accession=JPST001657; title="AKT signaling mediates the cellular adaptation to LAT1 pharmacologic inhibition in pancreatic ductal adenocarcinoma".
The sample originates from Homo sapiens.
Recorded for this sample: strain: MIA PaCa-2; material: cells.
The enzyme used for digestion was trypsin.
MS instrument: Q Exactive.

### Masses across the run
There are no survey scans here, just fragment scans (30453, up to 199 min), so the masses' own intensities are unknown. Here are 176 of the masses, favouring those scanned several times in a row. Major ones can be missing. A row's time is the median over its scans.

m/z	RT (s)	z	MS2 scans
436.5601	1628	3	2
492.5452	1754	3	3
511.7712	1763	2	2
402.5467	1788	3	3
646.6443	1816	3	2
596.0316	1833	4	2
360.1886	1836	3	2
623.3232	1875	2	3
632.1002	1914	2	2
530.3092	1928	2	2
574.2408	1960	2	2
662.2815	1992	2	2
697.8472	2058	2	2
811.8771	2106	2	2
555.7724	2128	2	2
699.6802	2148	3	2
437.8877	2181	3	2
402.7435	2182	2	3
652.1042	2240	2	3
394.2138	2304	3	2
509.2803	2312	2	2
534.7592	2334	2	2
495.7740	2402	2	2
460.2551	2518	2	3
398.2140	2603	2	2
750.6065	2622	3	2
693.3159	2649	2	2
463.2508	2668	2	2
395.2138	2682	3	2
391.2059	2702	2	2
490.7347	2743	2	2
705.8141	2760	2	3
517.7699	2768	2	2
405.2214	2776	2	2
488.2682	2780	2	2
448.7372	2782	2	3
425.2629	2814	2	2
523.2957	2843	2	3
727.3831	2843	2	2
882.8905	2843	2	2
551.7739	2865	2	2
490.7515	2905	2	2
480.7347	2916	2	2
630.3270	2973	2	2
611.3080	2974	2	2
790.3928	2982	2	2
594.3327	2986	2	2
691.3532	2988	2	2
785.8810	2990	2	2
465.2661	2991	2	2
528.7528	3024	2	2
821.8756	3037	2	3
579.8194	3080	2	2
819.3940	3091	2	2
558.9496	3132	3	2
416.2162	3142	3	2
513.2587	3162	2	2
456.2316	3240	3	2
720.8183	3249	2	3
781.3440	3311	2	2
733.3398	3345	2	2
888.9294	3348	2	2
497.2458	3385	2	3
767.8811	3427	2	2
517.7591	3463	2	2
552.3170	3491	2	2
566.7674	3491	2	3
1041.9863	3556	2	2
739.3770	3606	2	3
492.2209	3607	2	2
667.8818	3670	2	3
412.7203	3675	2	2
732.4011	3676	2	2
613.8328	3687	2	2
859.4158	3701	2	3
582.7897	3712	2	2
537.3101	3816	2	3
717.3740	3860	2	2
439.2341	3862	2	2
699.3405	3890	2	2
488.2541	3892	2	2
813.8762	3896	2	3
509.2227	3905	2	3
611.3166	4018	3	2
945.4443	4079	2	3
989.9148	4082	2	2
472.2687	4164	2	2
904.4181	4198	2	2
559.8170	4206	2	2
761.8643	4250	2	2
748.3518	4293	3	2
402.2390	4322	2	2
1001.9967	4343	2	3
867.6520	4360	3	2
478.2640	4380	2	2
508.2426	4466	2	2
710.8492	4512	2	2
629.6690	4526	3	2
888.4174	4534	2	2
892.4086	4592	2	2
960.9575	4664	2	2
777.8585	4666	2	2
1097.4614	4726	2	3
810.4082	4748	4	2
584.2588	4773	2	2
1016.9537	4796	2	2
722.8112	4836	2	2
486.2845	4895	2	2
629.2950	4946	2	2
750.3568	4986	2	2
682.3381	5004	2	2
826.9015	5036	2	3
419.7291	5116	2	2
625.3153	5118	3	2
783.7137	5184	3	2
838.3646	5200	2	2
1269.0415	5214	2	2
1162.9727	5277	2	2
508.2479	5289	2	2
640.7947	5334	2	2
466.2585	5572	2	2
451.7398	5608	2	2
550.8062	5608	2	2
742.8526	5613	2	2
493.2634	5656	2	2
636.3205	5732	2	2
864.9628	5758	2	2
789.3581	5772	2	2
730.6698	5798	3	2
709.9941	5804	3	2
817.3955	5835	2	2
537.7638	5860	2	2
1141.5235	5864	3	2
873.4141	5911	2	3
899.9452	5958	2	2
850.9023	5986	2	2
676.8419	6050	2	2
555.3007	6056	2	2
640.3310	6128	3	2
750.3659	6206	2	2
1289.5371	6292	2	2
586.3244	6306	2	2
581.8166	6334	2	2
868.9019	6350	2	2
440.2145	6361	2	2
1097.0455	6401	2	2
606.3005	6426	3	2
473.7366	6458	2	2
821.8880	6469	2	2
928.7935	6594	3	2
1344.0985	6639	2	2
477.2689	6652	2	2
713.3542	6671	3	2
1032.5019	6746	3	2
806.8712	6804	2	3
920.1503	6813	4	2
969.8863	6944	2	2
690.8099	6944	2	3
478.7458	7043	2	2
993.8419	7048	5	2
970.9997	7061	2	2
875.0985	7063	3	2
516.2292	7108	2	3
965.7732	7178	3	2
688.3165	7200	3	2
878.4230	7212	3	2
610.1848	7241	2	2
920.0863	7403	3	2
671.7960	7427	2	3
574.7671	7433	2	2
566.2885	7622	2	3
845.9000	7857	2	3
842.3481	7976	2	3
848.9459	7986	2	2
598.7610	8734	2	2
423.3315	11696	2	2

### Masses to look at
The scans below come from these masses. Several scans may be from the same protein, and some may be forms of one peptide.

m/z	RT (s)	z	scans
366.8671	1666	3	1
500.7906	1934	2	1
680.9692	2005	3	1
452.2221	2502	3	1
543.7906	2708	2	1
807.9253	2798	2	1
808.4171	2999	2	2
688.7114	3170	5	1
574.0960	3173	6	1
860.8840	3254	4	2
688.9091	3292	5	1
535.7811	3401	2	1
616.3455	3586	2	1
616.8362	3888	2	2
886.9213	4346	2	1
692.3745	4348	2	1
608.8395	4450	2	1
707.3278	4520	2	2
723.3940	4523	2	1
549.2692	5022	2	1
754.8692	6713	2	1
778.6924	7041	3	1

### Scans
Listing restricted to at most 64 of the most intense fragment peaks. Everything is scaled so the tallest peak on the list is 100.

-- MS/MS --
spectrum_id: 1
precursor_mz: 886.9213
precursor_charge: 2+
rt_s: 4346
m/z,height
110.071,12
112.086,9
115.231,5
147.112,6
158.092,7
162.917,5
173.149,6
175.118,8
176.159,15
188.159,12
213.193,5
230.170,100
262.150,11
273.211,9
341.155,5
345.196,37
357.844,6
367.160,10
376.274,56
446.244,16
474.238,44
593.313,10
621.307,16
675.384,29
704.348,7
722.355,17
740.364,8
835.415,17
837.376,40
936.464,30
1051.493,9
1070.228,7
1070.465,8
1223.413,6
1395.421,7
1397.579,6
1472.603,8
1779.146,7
Putative peptide: (+229.16)-DEFTN(+0.98)TC(+57.02)PSDK(+229.16) - very strong
Source protein: Chloride intracellular channel protein 4 (CLIC4, Q9Y696)
Peak labels: {"376.27": "y1", "675.38": "y4", "835.42": "y5", "936.46": "y6", "1051.49": "y7", "345.20": "b1", "474.24": "b2", "621.31": "b3", "722.36": "b4", "837.38": "b5", "1397.58": "b10", "704.35": "b4-18", "446.24": "a2", "593.31": "a3", "230.17": "tag ion"}

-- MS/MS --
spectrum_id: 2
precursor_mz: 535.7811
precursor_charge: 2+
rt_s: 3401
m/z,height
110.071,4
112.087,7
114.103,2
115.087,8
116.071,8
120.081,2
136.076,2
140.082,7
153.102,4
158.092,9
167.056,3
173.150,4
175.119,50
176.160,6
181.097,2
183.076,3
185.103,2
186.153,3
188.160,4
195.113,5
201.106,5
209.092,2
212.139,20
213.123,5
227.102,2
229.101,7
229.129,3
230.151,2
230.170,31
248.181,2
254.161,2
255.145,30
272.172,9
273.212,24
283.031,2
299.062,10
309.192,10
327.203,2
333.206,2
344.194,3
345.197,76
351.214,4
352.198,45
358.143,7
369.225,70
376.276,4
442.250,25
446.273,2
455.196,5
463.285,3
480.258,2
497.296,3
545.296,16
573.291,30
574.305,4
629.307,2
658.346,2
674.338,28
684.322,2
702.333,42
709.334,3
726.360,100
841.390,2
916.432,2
Putative peptide: (+229.16)-DPMEPPR - very strong
Source protein: SNW domain-containing protein 1 (SNW1, Q13573)
Peak labels: {"175.12": "y1", "272.17": "y2", "369.23": "y3", "629.31": "y5", "726.36": "y6", "345.20": "b1", "442.25": "b2", "573.29": "b3", "702.33": "b4", "158.09": "y1-17", "254.16": "y2-18", "255.15": "y2-17", "351.21": "y3-18", "352.20": "y3-17", "480.26": "y4-18", "709.33": "y6-17", "684.32": "b4-18", "545.30": "a3", "674.34": "a4", "195.11": "int PP", "201.11": "int PM-28", "209.09": "int EP-18", "227.10": "int EP", "229.10": "int PM", "358.14": "int PME", "455.20": "int PMEP", "112.09": "R-17 immonium", "230.17": "tag ion"}

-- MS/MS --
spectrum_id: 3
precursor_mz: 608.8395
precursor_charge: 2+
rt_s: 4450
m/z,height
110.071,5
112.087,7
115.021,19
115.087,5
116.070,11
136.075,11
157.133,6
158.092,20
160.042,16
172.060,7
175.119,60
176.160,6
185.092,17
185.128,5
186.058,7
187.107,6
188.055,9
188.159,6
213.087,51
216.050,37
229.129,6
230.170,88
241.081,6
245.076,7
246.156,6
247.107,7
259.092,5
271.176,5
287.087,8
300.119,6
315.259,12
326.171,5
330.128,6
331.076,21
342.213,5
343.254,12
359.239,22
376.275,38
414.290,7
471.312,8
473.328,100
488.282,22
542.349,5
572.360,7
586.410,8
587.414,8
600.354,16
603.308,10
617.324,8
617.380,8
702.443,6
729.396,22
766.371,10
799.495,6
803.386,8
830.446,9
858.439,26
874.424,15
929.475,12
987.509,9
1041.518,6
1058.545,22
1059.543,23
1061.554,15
Putative peptide: (+229.16)-LAGEEEALR - very strong
Source protein: RanBP-type and C3HC4-type zinc finger-containing protein 1 (RBCK1, Q9BYM8)
Peak labels: {"175.12": "y1", "359.24": "y3", "488.28": "y4", "617.32": "y5", "803.39": "y7", "874.42": "y8", "343.25": "b1", "414.29": "b2", "471.31": "b3", "600.35": "b4", "729.40": "b5", "858.44": "b6", "929.48": "b7", "158.09": "y1-17", "271.18": "y2-17", "342.21": "y3-17", "315.26": "a1", "572.36": "a4", "830.45": "a6", "330.13": "int EEA", "112.09": "R-17 immonium", "230.17": "tag ion"}

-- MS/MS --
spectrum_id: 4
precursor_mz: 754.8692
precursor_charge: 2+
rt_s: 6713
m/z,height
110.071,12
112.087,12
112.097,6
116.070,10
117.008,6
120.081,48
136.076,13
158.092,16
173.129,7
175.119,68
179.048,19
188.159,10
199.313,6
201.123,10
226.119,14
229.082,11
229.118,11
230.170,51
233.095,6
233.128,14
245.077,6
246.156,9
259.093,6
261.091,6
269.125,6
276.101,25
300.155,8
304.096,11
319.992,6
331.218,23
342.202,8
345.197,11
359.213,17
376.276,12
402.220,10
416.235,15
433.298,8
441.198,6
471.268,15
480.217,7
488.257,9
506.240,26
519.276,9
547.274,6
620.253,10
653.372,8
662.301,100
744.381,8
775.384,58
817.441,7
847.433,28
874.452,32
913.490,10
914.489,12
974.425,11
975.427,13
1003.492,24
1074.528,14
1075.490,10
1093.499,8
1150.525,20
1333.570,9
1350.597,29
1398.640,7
Putative peptide: (+229.16)-EGMN(+0.98)IVEAMER - very strong
Source protein: Peptidyl-prolyl cis-trans isomerase A (PPIA, P62937)
Peak labels: {"175.12": "y1", "506.24": "y4", "847.43": "y7", "1093.50": "y9", "1150.53": "y10", "359.21": "b1", "416.24": "b2", "547.27": "b3", "662.30": "b4", "775.38": "b5", "874.45": "b6", "1003.49": "b7", "1074.53": "b8", "158.09": "y1-17", "1075.49": "y9-18", "331.22": "a1", "519.28": "a3", "201.12": "int N(+0.98)I-28", "229.12": "int N(+0.98)I", "233.10": "int ME-28", "261.09": "int ME", "300.16": "int VEA", "304.10": "int GMN(+0.98)", "342.20": "int IVE", "112.09": "R-17 immonium", "230.17": "tag ion"}

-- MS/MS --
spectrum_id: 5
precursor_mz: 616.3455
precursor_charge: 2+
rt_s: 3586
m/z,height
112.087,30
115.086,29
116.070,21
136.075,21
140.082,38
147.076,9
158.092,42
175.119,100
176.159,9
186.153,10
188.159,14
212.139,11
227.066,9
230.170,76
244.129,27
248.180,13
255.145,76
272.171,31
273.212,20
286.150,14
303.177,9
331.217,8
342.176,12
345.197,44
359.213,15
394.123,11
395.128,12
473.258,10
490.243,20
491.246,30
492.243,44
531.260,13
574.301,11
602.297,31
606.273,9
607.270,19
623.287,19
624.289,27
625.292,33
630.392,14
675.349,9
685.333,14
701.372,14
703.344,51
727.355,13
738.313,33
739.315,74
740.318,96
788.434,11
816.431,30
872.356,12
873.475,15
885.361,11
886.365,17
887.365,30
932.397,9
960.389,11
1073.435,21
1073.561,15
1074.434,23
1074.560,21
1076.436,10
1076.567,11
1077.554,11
Putative peptide: (+229.16)-ENETLIQR - very strong
Source protein: Parafibromin (CDC73, Q6P1J9)
Peak labels: {"175.12": "y1", "303.18": "y2", "630.39": "y5", "873.48": "y7", "359.21": "b1", "473.26": "b2", "602.30": "b3", "703.34": "b4", "816.43": "b5", "158.09": "y1-17", "286.15": "y2-17", "685.33": "b4-18", "331.22": "a1", "574.30": "a3", "675.35": "a4", "788.43": "a5", "112.09": "R-17 immonium", "230.17": "tag ion"}

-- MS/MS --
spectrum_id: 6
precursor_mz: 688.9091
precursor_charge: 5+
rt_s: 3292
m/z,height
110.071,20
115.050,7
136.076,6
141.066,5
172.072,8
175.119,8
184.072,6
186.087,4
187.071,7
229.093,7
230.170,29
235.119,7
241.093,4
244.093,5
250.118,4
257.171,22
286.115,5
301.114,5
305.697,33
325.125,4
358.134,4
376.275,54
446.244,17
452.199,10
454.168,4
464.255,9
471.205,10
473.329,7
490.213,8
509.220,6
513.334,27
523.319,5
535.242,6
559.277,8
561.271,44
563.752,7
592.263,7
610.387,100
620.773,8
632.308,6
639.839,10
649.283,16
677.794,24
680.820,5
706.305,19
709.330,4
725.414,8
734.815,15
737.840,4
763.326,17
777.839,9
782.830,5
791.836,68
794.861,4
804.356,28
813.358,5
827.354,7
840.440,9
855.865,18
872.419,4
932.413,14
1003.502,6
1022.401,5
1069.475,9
Putative peptide: (+229.16)-TDN(+0.98)AGDQHGGGGGGGGGAGAAGGGGGGENYDDPHK(+229.16) - very strong
Source protein: Heterogeneous nuclear ribonucleoprotein L (HNRNPL, P14866)
Peak labels: {"376.28": "y1", "513.33": "y2", "257.17": "y2^2", "610.39": "y3", "305.70": "y3^2", "725.41": "y4", "840.44": "y5", "1003.50": "y6", "559.28": "y7^2", "680.82": "y10^2", "709.33": "y11^2", "737.84": "y12^2", "794.86": "y14^2", "446.24": "b2", "561.27": "b3", "632.31": "b4", "804.36": "b6", "932.41": "b7", "1069.48": "b8", "535.24": "b8^2", "563.75": "b9^2", "592.26": "b10^2", "620.77": "b11^2", "649.28": "b12^2", "677.79": "b13^2", "706.31": "b14^2", "734.82": "b15^2", "763.33": "b16^2", "791.84": "b17^2", "827.35": "b18^2", "855.87": "b19^2", "782.83": "b17-18^2", "115.05": "int GG", "172.07": "int GGG", "186.09": "int GGA", "187.07": "int N(+0.98)A", "229.09": "int GGGG", "235.12": "int PH", "244.09": "int DQ", "301.11": "int GDQ", "358.13": "int GGEN", "110.07": "H immonium", "136.08": "Y immonium", "230.17": "tag ion"}

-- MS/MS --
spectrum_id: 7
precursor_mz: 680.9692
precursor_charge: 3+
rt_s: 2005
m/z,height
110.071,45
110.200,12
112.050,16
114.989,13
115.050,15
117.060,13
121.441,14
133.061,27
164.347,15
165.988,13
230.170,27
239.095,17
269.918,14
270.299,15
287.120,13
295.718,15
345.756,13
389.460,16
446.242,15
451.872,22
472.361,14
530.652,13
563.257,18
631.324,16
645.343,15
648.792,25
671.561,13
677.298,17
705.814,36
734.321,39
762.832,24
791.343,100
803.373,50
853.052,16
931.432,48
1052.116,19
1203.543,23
Putative peptide: (+229.16)-TDNAGDQHGGGGGGGGGAGAAGGG - very strong
Source protein: Heterogeneous nuclear ribonucleoprotein L (HNRNPL, P14866)
Peak labels: {"133.06": "y2", "446.24": "b2", "631.32": "b4", "803.37": "b6", "931.43": "b7", "563.26": "b9^2", "648.79": "b12^2", "677.30": "b13^2", "705.81": "b14^2", "734.32": "b15^2", "762.83": "b16^2", "791.34": "b17^2", "115.05": "y2-18", "110.07": "H immonium", "230.17": "tag ion"}

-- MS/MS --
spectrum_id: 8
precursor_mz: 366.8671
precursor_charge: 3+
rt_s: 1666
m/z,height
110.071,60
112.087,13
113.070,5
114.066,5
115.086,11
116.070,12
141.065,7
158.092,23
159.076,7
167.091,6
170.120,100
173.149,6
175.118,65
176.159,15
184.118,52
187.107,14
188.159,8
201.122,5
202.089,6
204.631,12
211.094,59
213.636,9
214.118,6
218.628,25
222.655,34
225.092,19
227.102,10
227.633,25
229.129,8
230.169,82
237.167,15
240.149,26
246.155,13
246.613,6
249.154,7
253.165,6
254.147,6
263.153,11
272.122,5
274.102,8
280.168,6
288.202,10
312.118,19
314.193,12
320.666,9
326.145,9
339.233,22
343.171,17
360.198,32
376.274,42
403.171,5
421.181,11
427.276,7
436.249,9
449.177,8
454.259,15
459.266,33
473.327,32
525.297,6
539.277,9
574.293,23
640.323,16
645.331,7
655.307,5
Putative peptide: (+229.16)-HSADVNAR - very strong
Source protein: Serine/threonine-protein phosphatase 6 regulatory ankyrin repeat subunit A (ANKRD28, O15084) (or a close relative)
Peak labels: {"175.12": "y1", "246.16": "y2", "360.20": "y3", "459.27": "y4", "574.29": "y5", "645.33": "y6", "184.12": "b1^2", "454.26": "b2", "227.63": "b2^2", "525.30": "b3", "263.15": "b3^2", "640.32": "b4", "320.67": "b4^2", "158.09": "y1-17", "229.13": "y2-17", "343.17": "y3-17", "436.25": "b2-18", "218.63": "b2-18^2", "254.15": "b3-18^2", "339.23": "a1", "141.07": "int SA-18", "159.08": "int SA", "214.12": "int VN", "274.10": "int SAD", "110.07": "H immonium", "112.09": "R-17 immonium", "230.17": "tag ion"}

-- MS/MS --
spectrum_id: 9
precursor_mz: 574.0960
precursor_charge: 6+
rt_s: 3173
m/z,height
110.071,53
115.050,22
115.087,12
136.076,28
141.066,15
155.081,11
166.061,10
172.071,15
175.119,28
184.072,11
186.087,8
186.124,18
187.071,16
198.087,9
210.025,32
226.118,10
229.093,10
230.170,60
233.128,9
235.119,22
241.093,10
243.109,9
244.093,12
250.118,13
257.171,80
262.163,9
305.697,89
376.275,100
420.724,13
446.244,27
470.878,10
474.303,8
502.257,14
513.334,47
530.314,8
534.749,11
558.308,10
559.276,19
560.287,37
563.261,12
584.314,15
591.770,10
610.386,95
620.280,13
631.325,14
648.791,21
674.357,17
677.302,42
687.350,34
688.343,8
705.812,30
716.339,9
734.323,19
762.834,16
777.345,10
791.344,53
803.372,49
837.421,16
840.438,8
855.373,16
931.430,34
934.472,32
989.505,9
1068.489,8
Relative to scan 6, the neutral mass is about 0.98 Da lighter. Shared peaks include scan 6's b2, y1, y2, y2^2, y3, y3^2, y5 and y7^2. Moved by the same mass: scan 6's b3 to 560.29, b4 to 631.33, b6 to 803.37, b7 to 931.43, b8 to 1068.49.
Putative peptide: (+229.16)-TDNAGDQHGGGGGGGGGAGAAGGGGGGENYDDPHK(+229.16) - very strong
Source protein: Heterogeneous nuclear ribonucleoprotein L (HNRNPL, P14866)
Peak labels: {"376.28": "y1", "513.33": "y2", "257.17": "y2^2", "610.39": "y3", "305.70": "y3^2", "840.44": "y5", "420.72": "y5^2", "502.26": "y6^2", "559.28": "y7^2", "446.24": "b2", "560.29": "b3", "631.33": "b4", "688.34": "b5", "803.37": "b6", "931.43": "b7", "1068.49": "b8", "534.75": "b8^2", "563.26": "b9^2", "591.77": "b10^2", "620.28": "b11^2", "648.79": "b12^2", "677.30": "b13^2", "705.81": "b14^2", "734.32": "b15^2", "762.83": "b16^2", "791.34": "b17^2", "855.37": "b19^2", "115.05": "int GG", "172.07": "int GGG", "186.09": "int NA", "187.07": "int GE", "229.09": "int GGGG", "235.12": "int PH", "243.11": "int NAG", "244.09": "int DQ", "110.07": "H immonium", "136.08": "Y immonium", "230.17": "tag ion"}

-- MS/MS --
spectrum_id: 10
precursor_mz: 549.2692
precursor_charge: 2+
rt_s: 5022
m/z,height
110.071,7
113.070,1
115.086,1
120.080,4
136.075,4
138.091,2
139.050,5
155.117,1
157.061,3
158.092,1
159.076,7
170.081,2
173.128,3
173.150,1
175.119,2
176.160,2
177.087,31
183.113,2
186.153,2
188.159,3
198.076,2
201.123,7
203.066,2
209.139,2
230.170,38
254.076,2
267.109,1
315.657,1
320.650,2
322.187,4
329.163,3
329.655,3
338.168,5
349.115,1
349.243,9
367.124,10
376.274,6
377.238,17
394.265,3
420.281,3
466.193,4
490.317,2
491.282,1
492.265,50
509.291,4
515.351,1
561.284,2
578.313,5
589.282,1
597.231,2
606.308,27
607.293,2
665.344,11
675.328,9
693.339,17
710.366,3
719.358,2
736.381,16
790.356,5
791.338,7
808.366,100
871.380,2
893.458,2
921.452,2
Putative peptide: (+229.16)-FDNSDLSA - very strong
Source protein: Poly(U)-binding-splicing factor PUF60 (PUF60, Q9UHX1)
Peak labels: {"177.09": "y2", "377.24": "b1", "492.27": "b2", "606.31": "b3", "693.34": "b4", "808.37": "b5", "921.45": "b6", "159.08": "y2-18", "589.28": "b3-17", "675.33": "b4-18", "790.36": "b5-18", "791.34": "b5-17", "349.24": "a1", "578.31": "a3", "665.34": "a4", "893.46": "a6", "173.13": "int LS-28", "183.11": "int LS-18", "201.12": "int LS", "203.07": "int SD", "120.08": "F immonium", "230.17": "tag ion"}

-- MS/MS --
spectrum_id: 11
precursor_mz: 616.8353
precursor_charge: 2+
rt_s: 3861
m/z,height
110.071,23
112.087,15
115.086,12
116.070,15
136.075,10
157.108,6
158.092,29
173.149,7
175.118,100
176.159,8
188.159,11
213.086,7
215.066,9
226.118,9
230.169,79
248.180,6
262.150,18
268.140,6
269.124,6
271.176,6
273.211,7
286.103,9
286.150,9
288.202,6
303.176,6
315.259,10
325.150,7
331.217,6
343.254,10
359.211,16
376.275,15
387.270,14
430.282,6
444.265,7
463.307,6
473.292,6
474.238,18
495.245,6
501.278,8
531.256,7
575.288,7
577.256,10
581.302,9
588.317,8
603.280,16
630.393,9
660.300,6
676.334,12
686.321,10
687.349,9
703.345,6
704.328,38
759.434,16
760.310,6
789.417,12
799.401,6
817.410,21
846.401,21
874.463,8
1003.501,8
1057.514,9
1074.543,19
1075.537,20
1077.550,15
Against scan 5, this peptide measures about 0.98 Da heavier. The peaks in common include that scan's b1, y1, y2 and y5. Shifted by that mass: that scan's b2 to 474.24, b3 to 603.28, b4 to 704.33, b5 to 817.41, y7 to 874.46.
Putative peptide: (+229.16)-EN(+0.98)ETLIQR - very strong
Source protein: Parafibromin (CDC73, Q6P1J9)
Peak labels: {"175.12": "y1", "303.18": "y2", "630.39": "y5", "759.43": "y6", "874.46": "y7", "359.21": "b1", "474.24": "b2", "603.28": "b3", "704.33": "b4", "817.41": "b5", "157.11": "y1-18", "158.09": "y1-17", "286.15": "y2-17", "686.32": "b4-18", "799.40": "b5-18", "331.22": "a1", "575.29": "a3", "676.33": "a4", "789.42": "a5", "112.09": "R-17 immonium", "230.17": "tag ion"}

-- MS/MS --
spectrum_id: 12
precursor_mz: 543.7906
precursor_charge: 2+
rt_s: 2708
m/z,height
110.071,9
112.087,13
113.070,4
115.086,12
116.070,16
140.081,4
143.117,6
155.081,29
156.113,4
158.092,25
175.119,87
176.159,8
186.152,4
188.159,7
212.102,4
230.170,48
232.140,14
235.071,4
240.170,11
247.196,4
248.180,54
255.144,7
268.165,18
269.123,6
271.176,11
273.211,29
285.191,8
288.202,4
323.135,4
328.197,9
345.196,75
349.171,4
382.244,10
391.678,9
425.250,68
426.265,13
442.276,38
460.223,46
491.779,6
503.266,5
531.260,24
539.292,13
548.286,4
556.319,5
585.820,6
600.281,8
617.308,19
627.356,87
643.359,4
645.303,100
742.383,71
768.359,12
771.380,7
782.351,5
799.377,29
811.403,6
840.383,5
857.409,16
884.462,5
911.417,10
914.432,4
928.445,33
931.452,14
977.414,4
Putative peptide: (+229.16)-N(+0.98)DANPGIR - very strong
Source protein: Serine/threonine-protein phosphatase 6 regulatory ankyrin repeat subunit A (ANKRD28, O15084)
Peak labels: {"175.12": "y1", "288.20": "y2", "442.28": "y4", "556.32": "y5", "627.36": "y6", "742.38": "y7", "345.20": "b1", "460.22": "b2", "531.26": "b3", "645.30": "b4", "799.38": "b6", "158.09": "y1-17", "271.18": "y2-17", "328.20": "y3-17", "425.25": "y4-17", "539.29": "y5-17", "782.35": "b6-17", "503.27": "a3", "617.31": "a4", "771.38": "a6", "155.08": "int PG", "212.10": "int NP", "268.17": "int PGI", "269.12": "int NPG", "112.09": "R-17 immonium", "230.17": "tag ion"}

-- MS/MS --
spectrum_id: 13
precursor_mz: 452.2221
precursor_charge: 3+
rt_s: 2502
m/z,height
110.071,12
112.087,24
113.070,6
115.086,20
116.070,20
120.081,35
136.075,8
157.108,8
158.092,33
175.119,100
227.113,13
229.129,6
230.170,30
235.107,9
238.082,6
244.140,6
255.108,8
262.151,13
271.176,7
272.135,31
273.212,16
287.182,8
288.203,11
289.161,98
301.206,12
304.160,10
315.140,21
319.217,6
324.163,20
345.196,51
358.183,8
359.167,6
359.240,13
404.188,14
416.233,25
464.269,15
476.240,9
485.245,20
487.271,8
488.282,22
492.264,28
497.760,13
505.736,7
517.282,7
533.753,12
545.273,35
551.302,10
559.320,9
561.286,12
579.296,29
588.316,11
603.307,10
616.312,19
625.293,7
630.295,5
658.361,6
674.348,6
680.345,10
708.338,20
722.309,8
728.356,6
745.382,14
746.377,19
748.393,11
Putative peptide: (+229.16)-DFSESRN(+0.98)NR - very strong
Source protein: Heterogeneous nuclear ribonucleoprotein L (HNRNPL, P14866)
Peak labels: {"175.12": "y1", "289.16": "y2", "404.19": "y3", "324.16": "y5^2", "505.74": "y8^2", "345.20": "b1", "492.26": "b2", "579.30": "b3", "708.34": "b4", "476.24": "b6^2", "533.75": "b7^2", "157.11": "y1-18", "158.09": "y1-17", "272.14": "y2-17", "630.30": "y5-17", "561.29": "b3-18", "464.27": "a2", "551.30": "a3", "680.35": "a4", "235.11": "int FS", "244.14": "int SR", "359.17": "int SRN(+0.98)", "112.09": "R-17 immonium", "120.08": "F immonium", "230.17": "tag ion"}

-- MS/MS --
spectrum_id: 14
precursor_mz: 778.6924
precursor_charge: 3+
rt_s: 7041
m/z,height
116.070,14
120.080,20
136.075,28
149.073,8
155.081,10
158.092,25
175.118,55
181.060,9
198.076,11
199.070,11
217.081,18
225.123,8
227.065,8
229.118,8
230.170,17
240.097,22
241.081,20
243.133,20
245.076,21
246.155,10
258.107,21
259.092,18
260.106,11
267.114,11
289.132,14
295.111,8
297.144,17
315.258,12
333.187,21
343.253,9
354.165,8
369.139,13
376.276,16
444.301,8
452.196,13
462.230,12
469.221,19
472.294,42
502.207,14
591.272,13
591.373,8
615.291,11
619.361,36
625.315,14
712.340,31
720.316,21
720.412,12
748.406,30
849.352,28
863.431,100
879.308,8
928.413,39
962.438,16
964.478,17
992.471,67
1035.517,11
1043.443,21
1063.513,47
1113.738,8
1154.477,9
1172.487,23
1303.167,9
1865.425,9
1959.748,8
Putative peptide: (+229.16)-LEFEDEAVEDSESGVYMR - very strong
Source protein: 5'-AMP-activated protein kinase subunit gamma-2 (PRKAG2, Q9UGJ0)
Peak labels: {"175.12": "y1", "469.22": "y3", "625.32": "y5", "712.34": "y6", "928.41": "y8", "1043.44": "y9", "1172.49": "y10", "343.25": "b1", "472.29": "b2", "619.36": "b3", "748.41": "b4", "863.43": "b5", "992.47": "b6", "1063.51": "b7", "158.09": "y1-17", "289.13": "y2-17", "452.20": "y3-17", "1154.48": "y10-18", "849.35": "y15-18^2", "315.26": "a1", "444.30": "a2", "591.37": "a3", "720.41": "a4", "964.48": "a6", "1035.52": "a7", "199.07": "int SE-18", "217.08": "int SE", "227.07": "int ED-18", "229.12": "int VE", "245.08": "int ED", "267.11": "int YM-28", "295.11": "int YM", "120.08": "F immonium", "136.08": "Y immonium", "230.17": "tag ion"}

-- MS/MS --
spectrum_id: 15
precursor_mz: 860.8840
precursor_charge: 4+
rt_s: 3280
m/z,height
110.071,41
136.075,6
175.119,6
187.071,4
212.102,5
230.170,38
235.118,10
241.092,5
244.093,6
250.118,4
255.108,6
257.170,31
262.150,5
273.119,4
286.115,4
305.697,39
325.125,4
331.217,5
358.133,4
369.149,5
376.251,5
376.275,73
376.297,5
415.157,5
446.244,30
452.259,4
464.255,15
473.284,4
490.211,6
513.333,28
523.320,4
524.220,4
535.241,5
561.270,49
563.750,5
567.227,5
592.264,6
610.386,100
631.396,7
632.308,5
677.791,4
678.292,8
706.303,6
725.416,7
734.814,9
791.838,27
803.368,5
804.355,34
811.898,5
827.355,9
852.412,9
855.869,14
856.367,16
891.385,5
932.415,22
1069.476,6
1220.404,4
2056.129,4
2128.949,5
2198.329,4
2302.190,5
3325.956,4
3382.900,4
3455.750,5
The same neutral mass as scan 6, in a different charge state and at about the same time. Shared peaks include scan 6's b18^2, b19^2, y1, y2, y2^2, y3, y3^2 and y4.
Putative peptide: (+229.16)-TDN(+0.98)AGDQHGGGGGGGGGAGAAGGGGGGENYDDPHK(+229.16) - very strong
Source protein: Heterogeneous nuclear ribonucleoprotein L (HNRNPL, P14866)
Peak labels: {"376.28": "y1", "513.33": "y2", "257.17": "y2^2", "610.39": "y3", "305.70": "y3^2", "725.42": "y4", "331.22": "b1", "446.24": "b2", "561.27": "b3", "632.31": "b4", "804.36": "b6", "932.42": "b7", "1069.48": "b8", "535.24": "b8^2", "563.75": "b9^2", "592.26": "b10^2", "677.79": "b13^2", "706.30": "b14^2", "734.81": "b15^2", "791.84": "b17^2", "827.36": "b18^2", "855.87": "b19^2", "891.39": "b20^2", "187.07": "int N(+0.98)A", "235.12": "int PH", "244.09": "int DQ", "358.13": "int GGEN", "110.07": "H immonium", "136.08": "Y immonium", "230.17": "tag ion", "856.37": "b19^2 iso1"}

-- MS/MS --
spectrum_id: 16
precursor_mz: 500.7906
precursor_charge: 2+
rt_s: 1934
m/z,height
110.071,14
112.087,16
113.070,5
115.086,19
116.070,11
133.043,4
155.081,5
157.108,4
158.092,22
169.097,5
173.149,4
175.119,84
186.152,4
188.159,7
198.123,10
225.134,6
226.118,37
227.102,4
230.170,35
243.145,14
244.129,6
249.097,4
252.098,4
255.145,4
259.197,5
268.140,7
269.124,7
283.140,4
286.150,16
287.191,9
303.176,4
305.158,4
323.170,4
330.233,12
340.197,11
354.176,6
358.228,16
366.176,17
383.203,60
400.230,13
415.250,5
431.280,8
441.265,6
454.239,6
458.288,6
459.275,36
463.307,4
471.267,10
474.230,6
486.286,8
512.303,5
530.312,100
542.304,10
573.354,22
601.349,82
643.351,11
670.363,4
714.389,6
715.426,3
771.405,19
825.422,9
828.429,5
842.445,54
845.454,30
Putative peptide: (+229.16)-GATAAPQR - very strong
Source protein: WW domain-binding protein 11 (WBP11, Q9Y2W2)
Peak labels: {"175.12": "y1", "303.18": "y2", "400.23": "y3", "471.27": "y4", "542.30": "y5", "643.35": "y6", "714.39": "y7", "287.19": "b1", "358.23": "b2", "459.28": "b3", "530.31": "b4", "601.35": "b5", "157.11": "y1-18", "158.09": "y1-17", "286.15": "y2-17", "383.20": "y3-17", "454.24": "y4-17", "441.27": "b3-18", "512.30": "b4-18", "259.20": "a1", "330.23": "a2", "431.28": "a3", "573.35": "a5", "169.10": "int AP", "198.12": "int PQ-28", "226.12": "int PQ", "244.13": "int ATA", "112.09": "R-17 immonium", "230.17": "tag ion"}

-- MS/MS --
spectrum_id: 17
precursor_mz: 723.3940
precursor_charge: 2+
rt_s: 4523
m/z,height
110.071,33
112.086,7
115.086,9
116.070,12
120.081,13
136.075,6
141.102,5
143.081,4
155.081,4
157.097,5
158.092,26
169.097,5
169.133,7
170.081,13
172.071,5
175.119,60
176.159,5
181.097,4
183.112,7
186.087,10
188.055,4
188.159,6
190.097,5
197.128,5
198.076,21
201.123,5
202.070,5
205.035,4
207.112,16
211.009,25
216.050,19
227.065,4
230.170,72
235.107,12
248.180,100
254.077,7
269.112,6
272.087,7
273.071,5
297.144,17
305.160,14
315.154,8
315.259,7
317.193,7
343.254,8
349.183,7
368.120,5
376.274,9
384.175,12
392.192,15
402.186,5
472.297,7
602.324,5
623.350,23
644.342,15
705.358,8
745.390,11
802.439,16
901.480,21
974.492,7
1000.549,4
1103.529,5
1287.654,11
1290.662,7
Putative peptide: (+229.16)-LEGN(+0.98)TVGVEAAR - very strong
Source protein: Ran GTPase-activating protein 1 (RANGAP1, P46060)
Peak labels: {"175.12": "y1", "317.19": "y3", "602.32": "y6", "802.44": "y8", "974.49": "y10", "1103.53": "y11", "343.25": "b1", "472.30": "b2", "644.34": "b4", "745.39": "b5", "901.48": "b7", "1000.55": "b8", "158.09": "y1-17", "315.26": "a1", "112.09": "R-17 immonium", "230.17": "tag ion"}

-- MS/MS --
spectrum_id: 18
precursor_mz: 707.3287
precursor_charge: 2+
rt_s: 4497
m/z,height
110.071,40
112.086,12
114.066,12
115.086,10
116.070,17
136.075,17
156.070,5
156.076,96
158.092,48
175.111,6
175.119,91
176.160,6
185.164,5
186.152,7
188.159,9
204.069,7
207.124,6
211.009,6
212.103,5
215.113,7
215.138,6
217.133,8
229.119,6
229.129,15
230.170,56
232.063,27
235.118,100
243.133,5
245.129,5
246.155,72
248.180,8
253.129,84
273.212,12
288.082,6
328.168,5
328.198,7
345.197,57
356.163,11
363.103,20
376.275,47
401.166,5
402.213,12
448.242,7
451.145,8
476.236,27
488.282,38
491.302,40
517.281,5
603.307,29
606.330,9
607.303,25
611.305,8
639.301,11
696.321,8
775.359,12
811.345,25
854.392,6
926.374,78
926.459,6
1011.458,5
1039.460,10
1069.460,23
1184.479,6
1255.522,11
Putative peptide: (+229.16)-DMYGDDLEAR - very strong
Source protein: SNW domain-containing protein 1 (SNW1, Q13573)
Peak labels: {"175.12": "y1", "246.16": "y2", "488.28": "y4", "603.31": "y5", "775.36": "y7", "1069.46": "y9", "345.20": "b1", "476.24": "b2", "639.30": "b3", "696.32": "b4", "811.35": "b5", "926.37": "b6", "1039.46": "b7", "158.09": "y1-17", "229.13": "y2-17", "448.24": "a2", "611.31": "a3", "1011.46": "a7", "215.14": "int LE-28", "229.12": "int DL", "243.13": "int LE", "288.08": "int GDD", "401.17": "int GDDL", "451.15": "int YGDD", "112.09": "R-17 immonium", "136.08": "Y immonium", "230.17": "tag ion"}

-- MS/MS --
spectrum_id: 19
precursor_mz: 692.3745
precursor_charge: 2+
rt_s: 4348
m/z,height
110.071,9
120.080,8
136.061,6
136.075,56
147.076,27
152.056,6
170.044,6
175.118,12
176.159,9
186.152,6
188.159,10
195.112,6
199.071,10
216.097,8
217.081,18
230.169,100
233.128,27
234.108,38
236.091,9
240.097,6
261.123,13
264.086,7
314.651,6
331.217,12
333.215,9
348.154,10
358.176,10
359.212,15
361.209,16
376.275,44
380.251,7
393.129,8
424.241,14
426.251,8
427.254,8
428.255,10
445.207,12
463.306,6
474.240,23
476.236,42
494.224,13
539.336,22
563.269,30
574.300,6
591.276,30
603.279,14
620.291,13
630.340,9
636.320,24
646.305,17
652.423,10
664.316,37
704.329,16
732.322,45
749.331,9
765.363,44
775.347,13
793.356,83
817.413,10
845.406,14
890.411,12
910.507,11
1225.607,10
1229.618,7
Putative peptide: (+229.16)-EDEEIYK(+229.16) - very strong
Source protein: Menin (MEN1, O00255)
Peak labels: {"376.28": "y1", "539.34": "y2", "652.42": "y3", "910.51": "y5", "359.21": "b1", "474.24": "b2", "603.28": "b3", "732.32": "b4", "845.41": "b5", "331.22": "a1", "704.33": "a4", "817.41": "a5", "136.08": "Y immonium", "230.17": "tag ion"}

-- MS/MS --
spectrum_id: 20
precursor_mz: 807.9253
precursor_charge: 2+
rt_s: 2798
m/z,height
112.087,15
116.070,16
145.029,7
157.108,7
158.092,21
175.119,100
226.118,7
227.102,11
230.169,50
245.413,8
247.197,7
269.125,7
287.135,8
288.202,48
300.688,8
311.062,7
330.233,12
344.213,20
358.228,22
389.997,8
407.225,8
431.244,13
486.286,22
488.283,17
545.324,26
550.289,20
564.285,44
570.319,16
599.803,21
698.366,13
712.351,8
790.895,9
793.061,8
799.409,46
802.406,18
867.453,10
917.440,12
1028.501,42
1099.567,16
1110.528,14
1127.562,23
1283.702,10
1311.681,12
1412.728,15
Putative peptide: (+229.16)-NSRPEANEALER - very strong
Source protein: Chloride intracellular channel protein 4 (CLIC4, Q9Y696)
Peak labels: {"175.12": "y1", "488.28": "y4", "802.41": "y7", "1028.50": "y9", "344.21": "b1", "431.24": "b2", "1127.56": "b8", "564.29": "b8^2", "599.80": "b9^2", "1311.68": "b10", "157.11": "y1-18", "158.09": "y1-17", "287.14": "y2-17", "570.32": "b3-17", "867.45": "b6-17", "1110.53": "b8-17", "712.35": "b11-17^2", "1099.57": "a8", "799.41": "precursor-17^2", "227.10": "int PE", "112.09": "R-17 immonium", "230.17": "tag ion"}

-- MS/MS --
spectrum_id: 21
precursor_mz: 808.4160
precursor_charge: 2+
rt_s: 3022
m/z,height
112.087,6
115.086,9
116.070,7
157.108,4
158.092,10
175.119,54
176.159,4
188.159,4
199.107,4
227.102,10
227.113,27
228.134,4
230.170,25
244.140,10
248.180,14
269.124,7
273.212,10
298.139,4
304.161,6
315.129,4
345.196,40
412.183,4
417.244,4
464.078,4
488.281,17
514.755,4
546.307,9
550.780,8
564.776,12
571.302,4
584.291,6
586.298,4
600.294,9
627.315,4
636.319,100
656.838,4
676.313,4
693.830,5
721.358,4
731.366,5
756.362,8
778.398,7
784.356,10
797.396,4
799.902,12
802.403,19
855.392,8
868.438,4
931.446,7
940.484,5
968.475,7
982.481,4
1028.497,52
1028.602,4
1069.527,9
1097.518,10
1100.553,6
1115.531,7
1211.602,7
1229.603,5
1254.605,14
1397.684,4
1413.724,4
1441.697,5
Compared with scan 20, this peptide measures about 0.98 Da heavier. Shared peaks include that scan's y1, y4, y7 and y9. Shifted by that mass, divided by the ion's charge: scan 20's b1 to 345.20, b8^2 to 564.78, b9^2 to 600.29.
Putative peptide: (+229.16)-N(+0.98)SRPEANEALER - very strong
Source protein: Chloride intracellular channel protein 4 (CLIC4, Q9Y696)
Peak labels: {"175.12": "y1", "304.16": "y2", "417.24": "y3", "488.28": "y4", "731.37": "y6", "802.40": "y7", "931.45": "y8", "1028.50": "y9", "514.76": "y9^2", "636.32": "y11^2", "345.20": "b1", "564.78": "b8^2", "600.29": "b9^2", "656.84": "b10^2", "1441.70": "b11", "721.36": "b11^2", "157.11": "y1-18", "158.09": "y1-17", "584.29": "y10-17^2", "1254.61": "y11-17", "627.32": "y11-18^2", "571.30": "b3-17", "797.40": "b5-17", "868.44": "b6-17", "982.48": "b7-17", "799.90": "precursor-17^2", "199.11": "int PE-28", "227.10": "int PE", "244.14": "int SR", "298.14": "int PEA", "315.13": "int EAN", "412.18": "int PEAN", "112.09": "R-17 immonium", "230.17": "tag ion"}

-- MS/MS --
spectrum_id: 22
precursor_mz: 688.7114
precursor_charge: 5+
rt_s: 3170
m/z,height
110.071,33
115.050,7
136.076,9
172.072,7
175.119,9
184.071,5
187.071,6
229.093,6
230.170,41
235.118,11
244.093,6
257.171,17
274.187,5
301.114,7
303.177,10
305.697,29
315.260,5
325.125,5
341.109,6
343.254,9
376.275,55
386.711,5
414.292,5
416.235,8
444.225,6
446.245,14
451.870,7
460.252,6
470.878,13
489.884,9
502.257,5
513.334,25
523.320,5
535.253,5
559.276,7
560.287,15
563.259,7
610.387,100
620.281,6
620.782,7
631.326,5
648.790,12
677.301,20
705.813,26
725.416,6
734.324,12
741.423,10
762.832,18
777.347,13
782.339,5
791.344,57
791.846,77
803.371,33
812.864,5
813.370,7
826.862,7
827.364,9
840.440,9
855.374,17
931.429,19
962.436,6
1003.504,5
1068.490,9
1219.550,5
Same neutral mass as scan 9, in a different charge state and at about the same time. Shared peaks include that scan's y1, y2, y2^2, y3, y3^2, y5, y6^2 and y7^2.
Putative peptide: (+229.16)-TDNAGDQHGGGGGGGGGAGAAGGGGGGENYDDPHK(+229.16) - very strong
Source protein: Heterogeneous nuclear ribonucleoprotein L (HNRNPL, P14866)
Peak labels: {"376.28": "y1", "513.33": "y2", "257.17": "y2^2", "610.39": "y3", "305.70": "y3^2", "725.42": "y4", "840.44": "y5", "1003.50": "y6", "502.26": "y6^2", "559.28": "y7^2", "446.25": "b2", "560.29": "b3", "631.33": "b4", "803.37": "b6", "931.43": "b7", "1068.49": "b8", "563.26": "b9^2", "620.28": "b11^2", "648.79": "b12^2", "677.30": "b13^2", "705.81": "b14^2", "734.32": "b15^2", "762.83": "b16^2", "791.34": "b17^2", "826.86": "b18^2", "855.37": "b19^2", "782.34": "b17-18^2", "115.05": "int GG", "172.07": "int GGG", "187.07": "int GE", "229.09": "int GGGG", "235.12": "int PH", "244.09": "int DQ", "301.11": "int DNA", "110.07": "H immonium", "136.08": "Y immonium", "230.17": "tag ion", "620.78": "b11^2 iso1", "791.85": "b17^2 iso1", "827.36": "b18^2 iso1"}

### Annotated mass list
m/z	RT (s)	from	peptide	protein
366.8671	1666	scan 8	(+229.16)-HSADVNAR	ANKRD28 (or a close relative)
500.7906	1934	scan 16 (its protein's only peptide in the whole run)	(+229.16)-GATAAPQR	WBP11 (rests on one peptide)
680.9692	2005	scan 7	(+229.16)-TDNAGDQHGGGGGGGGGAGAAGGG	HNRNPL
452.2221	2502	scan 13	(+229.16)-DFSESRN(+0.98)NR	HNRNPL
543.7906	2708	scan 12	(+229.16)-N(+0.98)DANPGIR	ANKRD28
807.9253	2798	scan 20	(+229.16)-NSRPEANEALER	CLIC4
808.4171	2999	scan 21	(+229.16)-N(+0.98)SRPEANEALER	CLIC4
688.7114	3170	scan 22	(+229.16)-TDNAGDQHGGGGGGGGGAGAAGGGGGGENYDDPHK(+229.16)	HNRNPL
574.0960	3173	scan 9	(+229.16)-TDNAGDQHGGGGGGGGGAGAAGGGGGGENYDDPHK(+229.16)	HNRNPL
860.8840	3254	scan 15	(+229.16)-TDN(+0.98)AGDQHGGGGGGGGGAGAAGGGGGGENYDDPHK(+229.16)	HNRNPL
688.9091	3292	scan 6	(+229.16)-TDN(+0.98)AGDQHGGGGGGGGGAGAAGGGGGGENYDDPHK(+229.16)	HNRNPL
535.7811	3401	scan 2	(+229.16)-DPMEPPR	SNW1
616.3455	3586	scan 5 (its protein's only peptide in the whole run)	(+229.16)-ENETLIQR	CDC73 (rests on one peptide)
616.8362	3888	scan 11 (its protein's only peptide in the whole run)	(+229.16)-EN(+0.98)ETLIQR	CDC73 (rests on one peptide)
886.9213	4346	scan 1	(+229.16)-DEFTN(+0.98)TC(+57.02)PSDK(+229.16)	CLIC4
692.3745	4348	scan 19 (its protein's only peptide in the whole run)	(+229.16)-EDEEIYK(+229.16)	MEN1 (rests on one peptide)
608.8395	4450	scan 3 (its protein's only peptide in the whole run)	(+229.16)-LAGEEEALR	RBCK1 (rests on one peptide)
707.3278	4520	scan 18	(+229.16)-DMYGDDLEAR	SNW1
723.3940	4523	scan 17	(+229.16)-LEGN(+0.98)TVGVEAAR	RANGAP1
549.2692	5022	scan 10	(+229.16)-FDNSDLSA	PUF60
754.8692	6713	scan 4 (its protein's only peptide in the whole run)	(+229.16)-EGMN(+0.98)IVEAMER	PPIA (rests on one peptide)
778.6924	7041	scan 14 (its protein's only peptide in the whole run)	(+229.16)-LEFEDEAVEDSESGVYMR	PRKAG2 (rests on one peptide)

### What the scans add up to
- Scans 1, 20 and 21: 2 peptides of Chloride intracellular channel protein 4 (CLIC4, Q9Y696). These scans cover residues 131-142 and 228-238 of its 253 residues.
- Scans 2 and 18: 2 peptides of SNW domain-containing protein 1 (SNW1, Q13573). These scans cover residues 205-211 and 457-466 of its 536 residues.
- Scans 6, 7, 9, 13, 15 and 22: 3 peptides of Heterogeneous nuclear ribonucleoprotein L (HNRNPL, P14866). These scans cover residues 63-97 and 476-484 of its 589 residues.
- Scans 8 and 12: 2 peptides of Serine/threonine-protein phosphatase 6 regulatory ankyrin repeat subunit A (ANKRD28, O15084). These scans cover residues 96-103 and 494-501 of its 1053 residues. 1 of the peptides could also come from a close relative.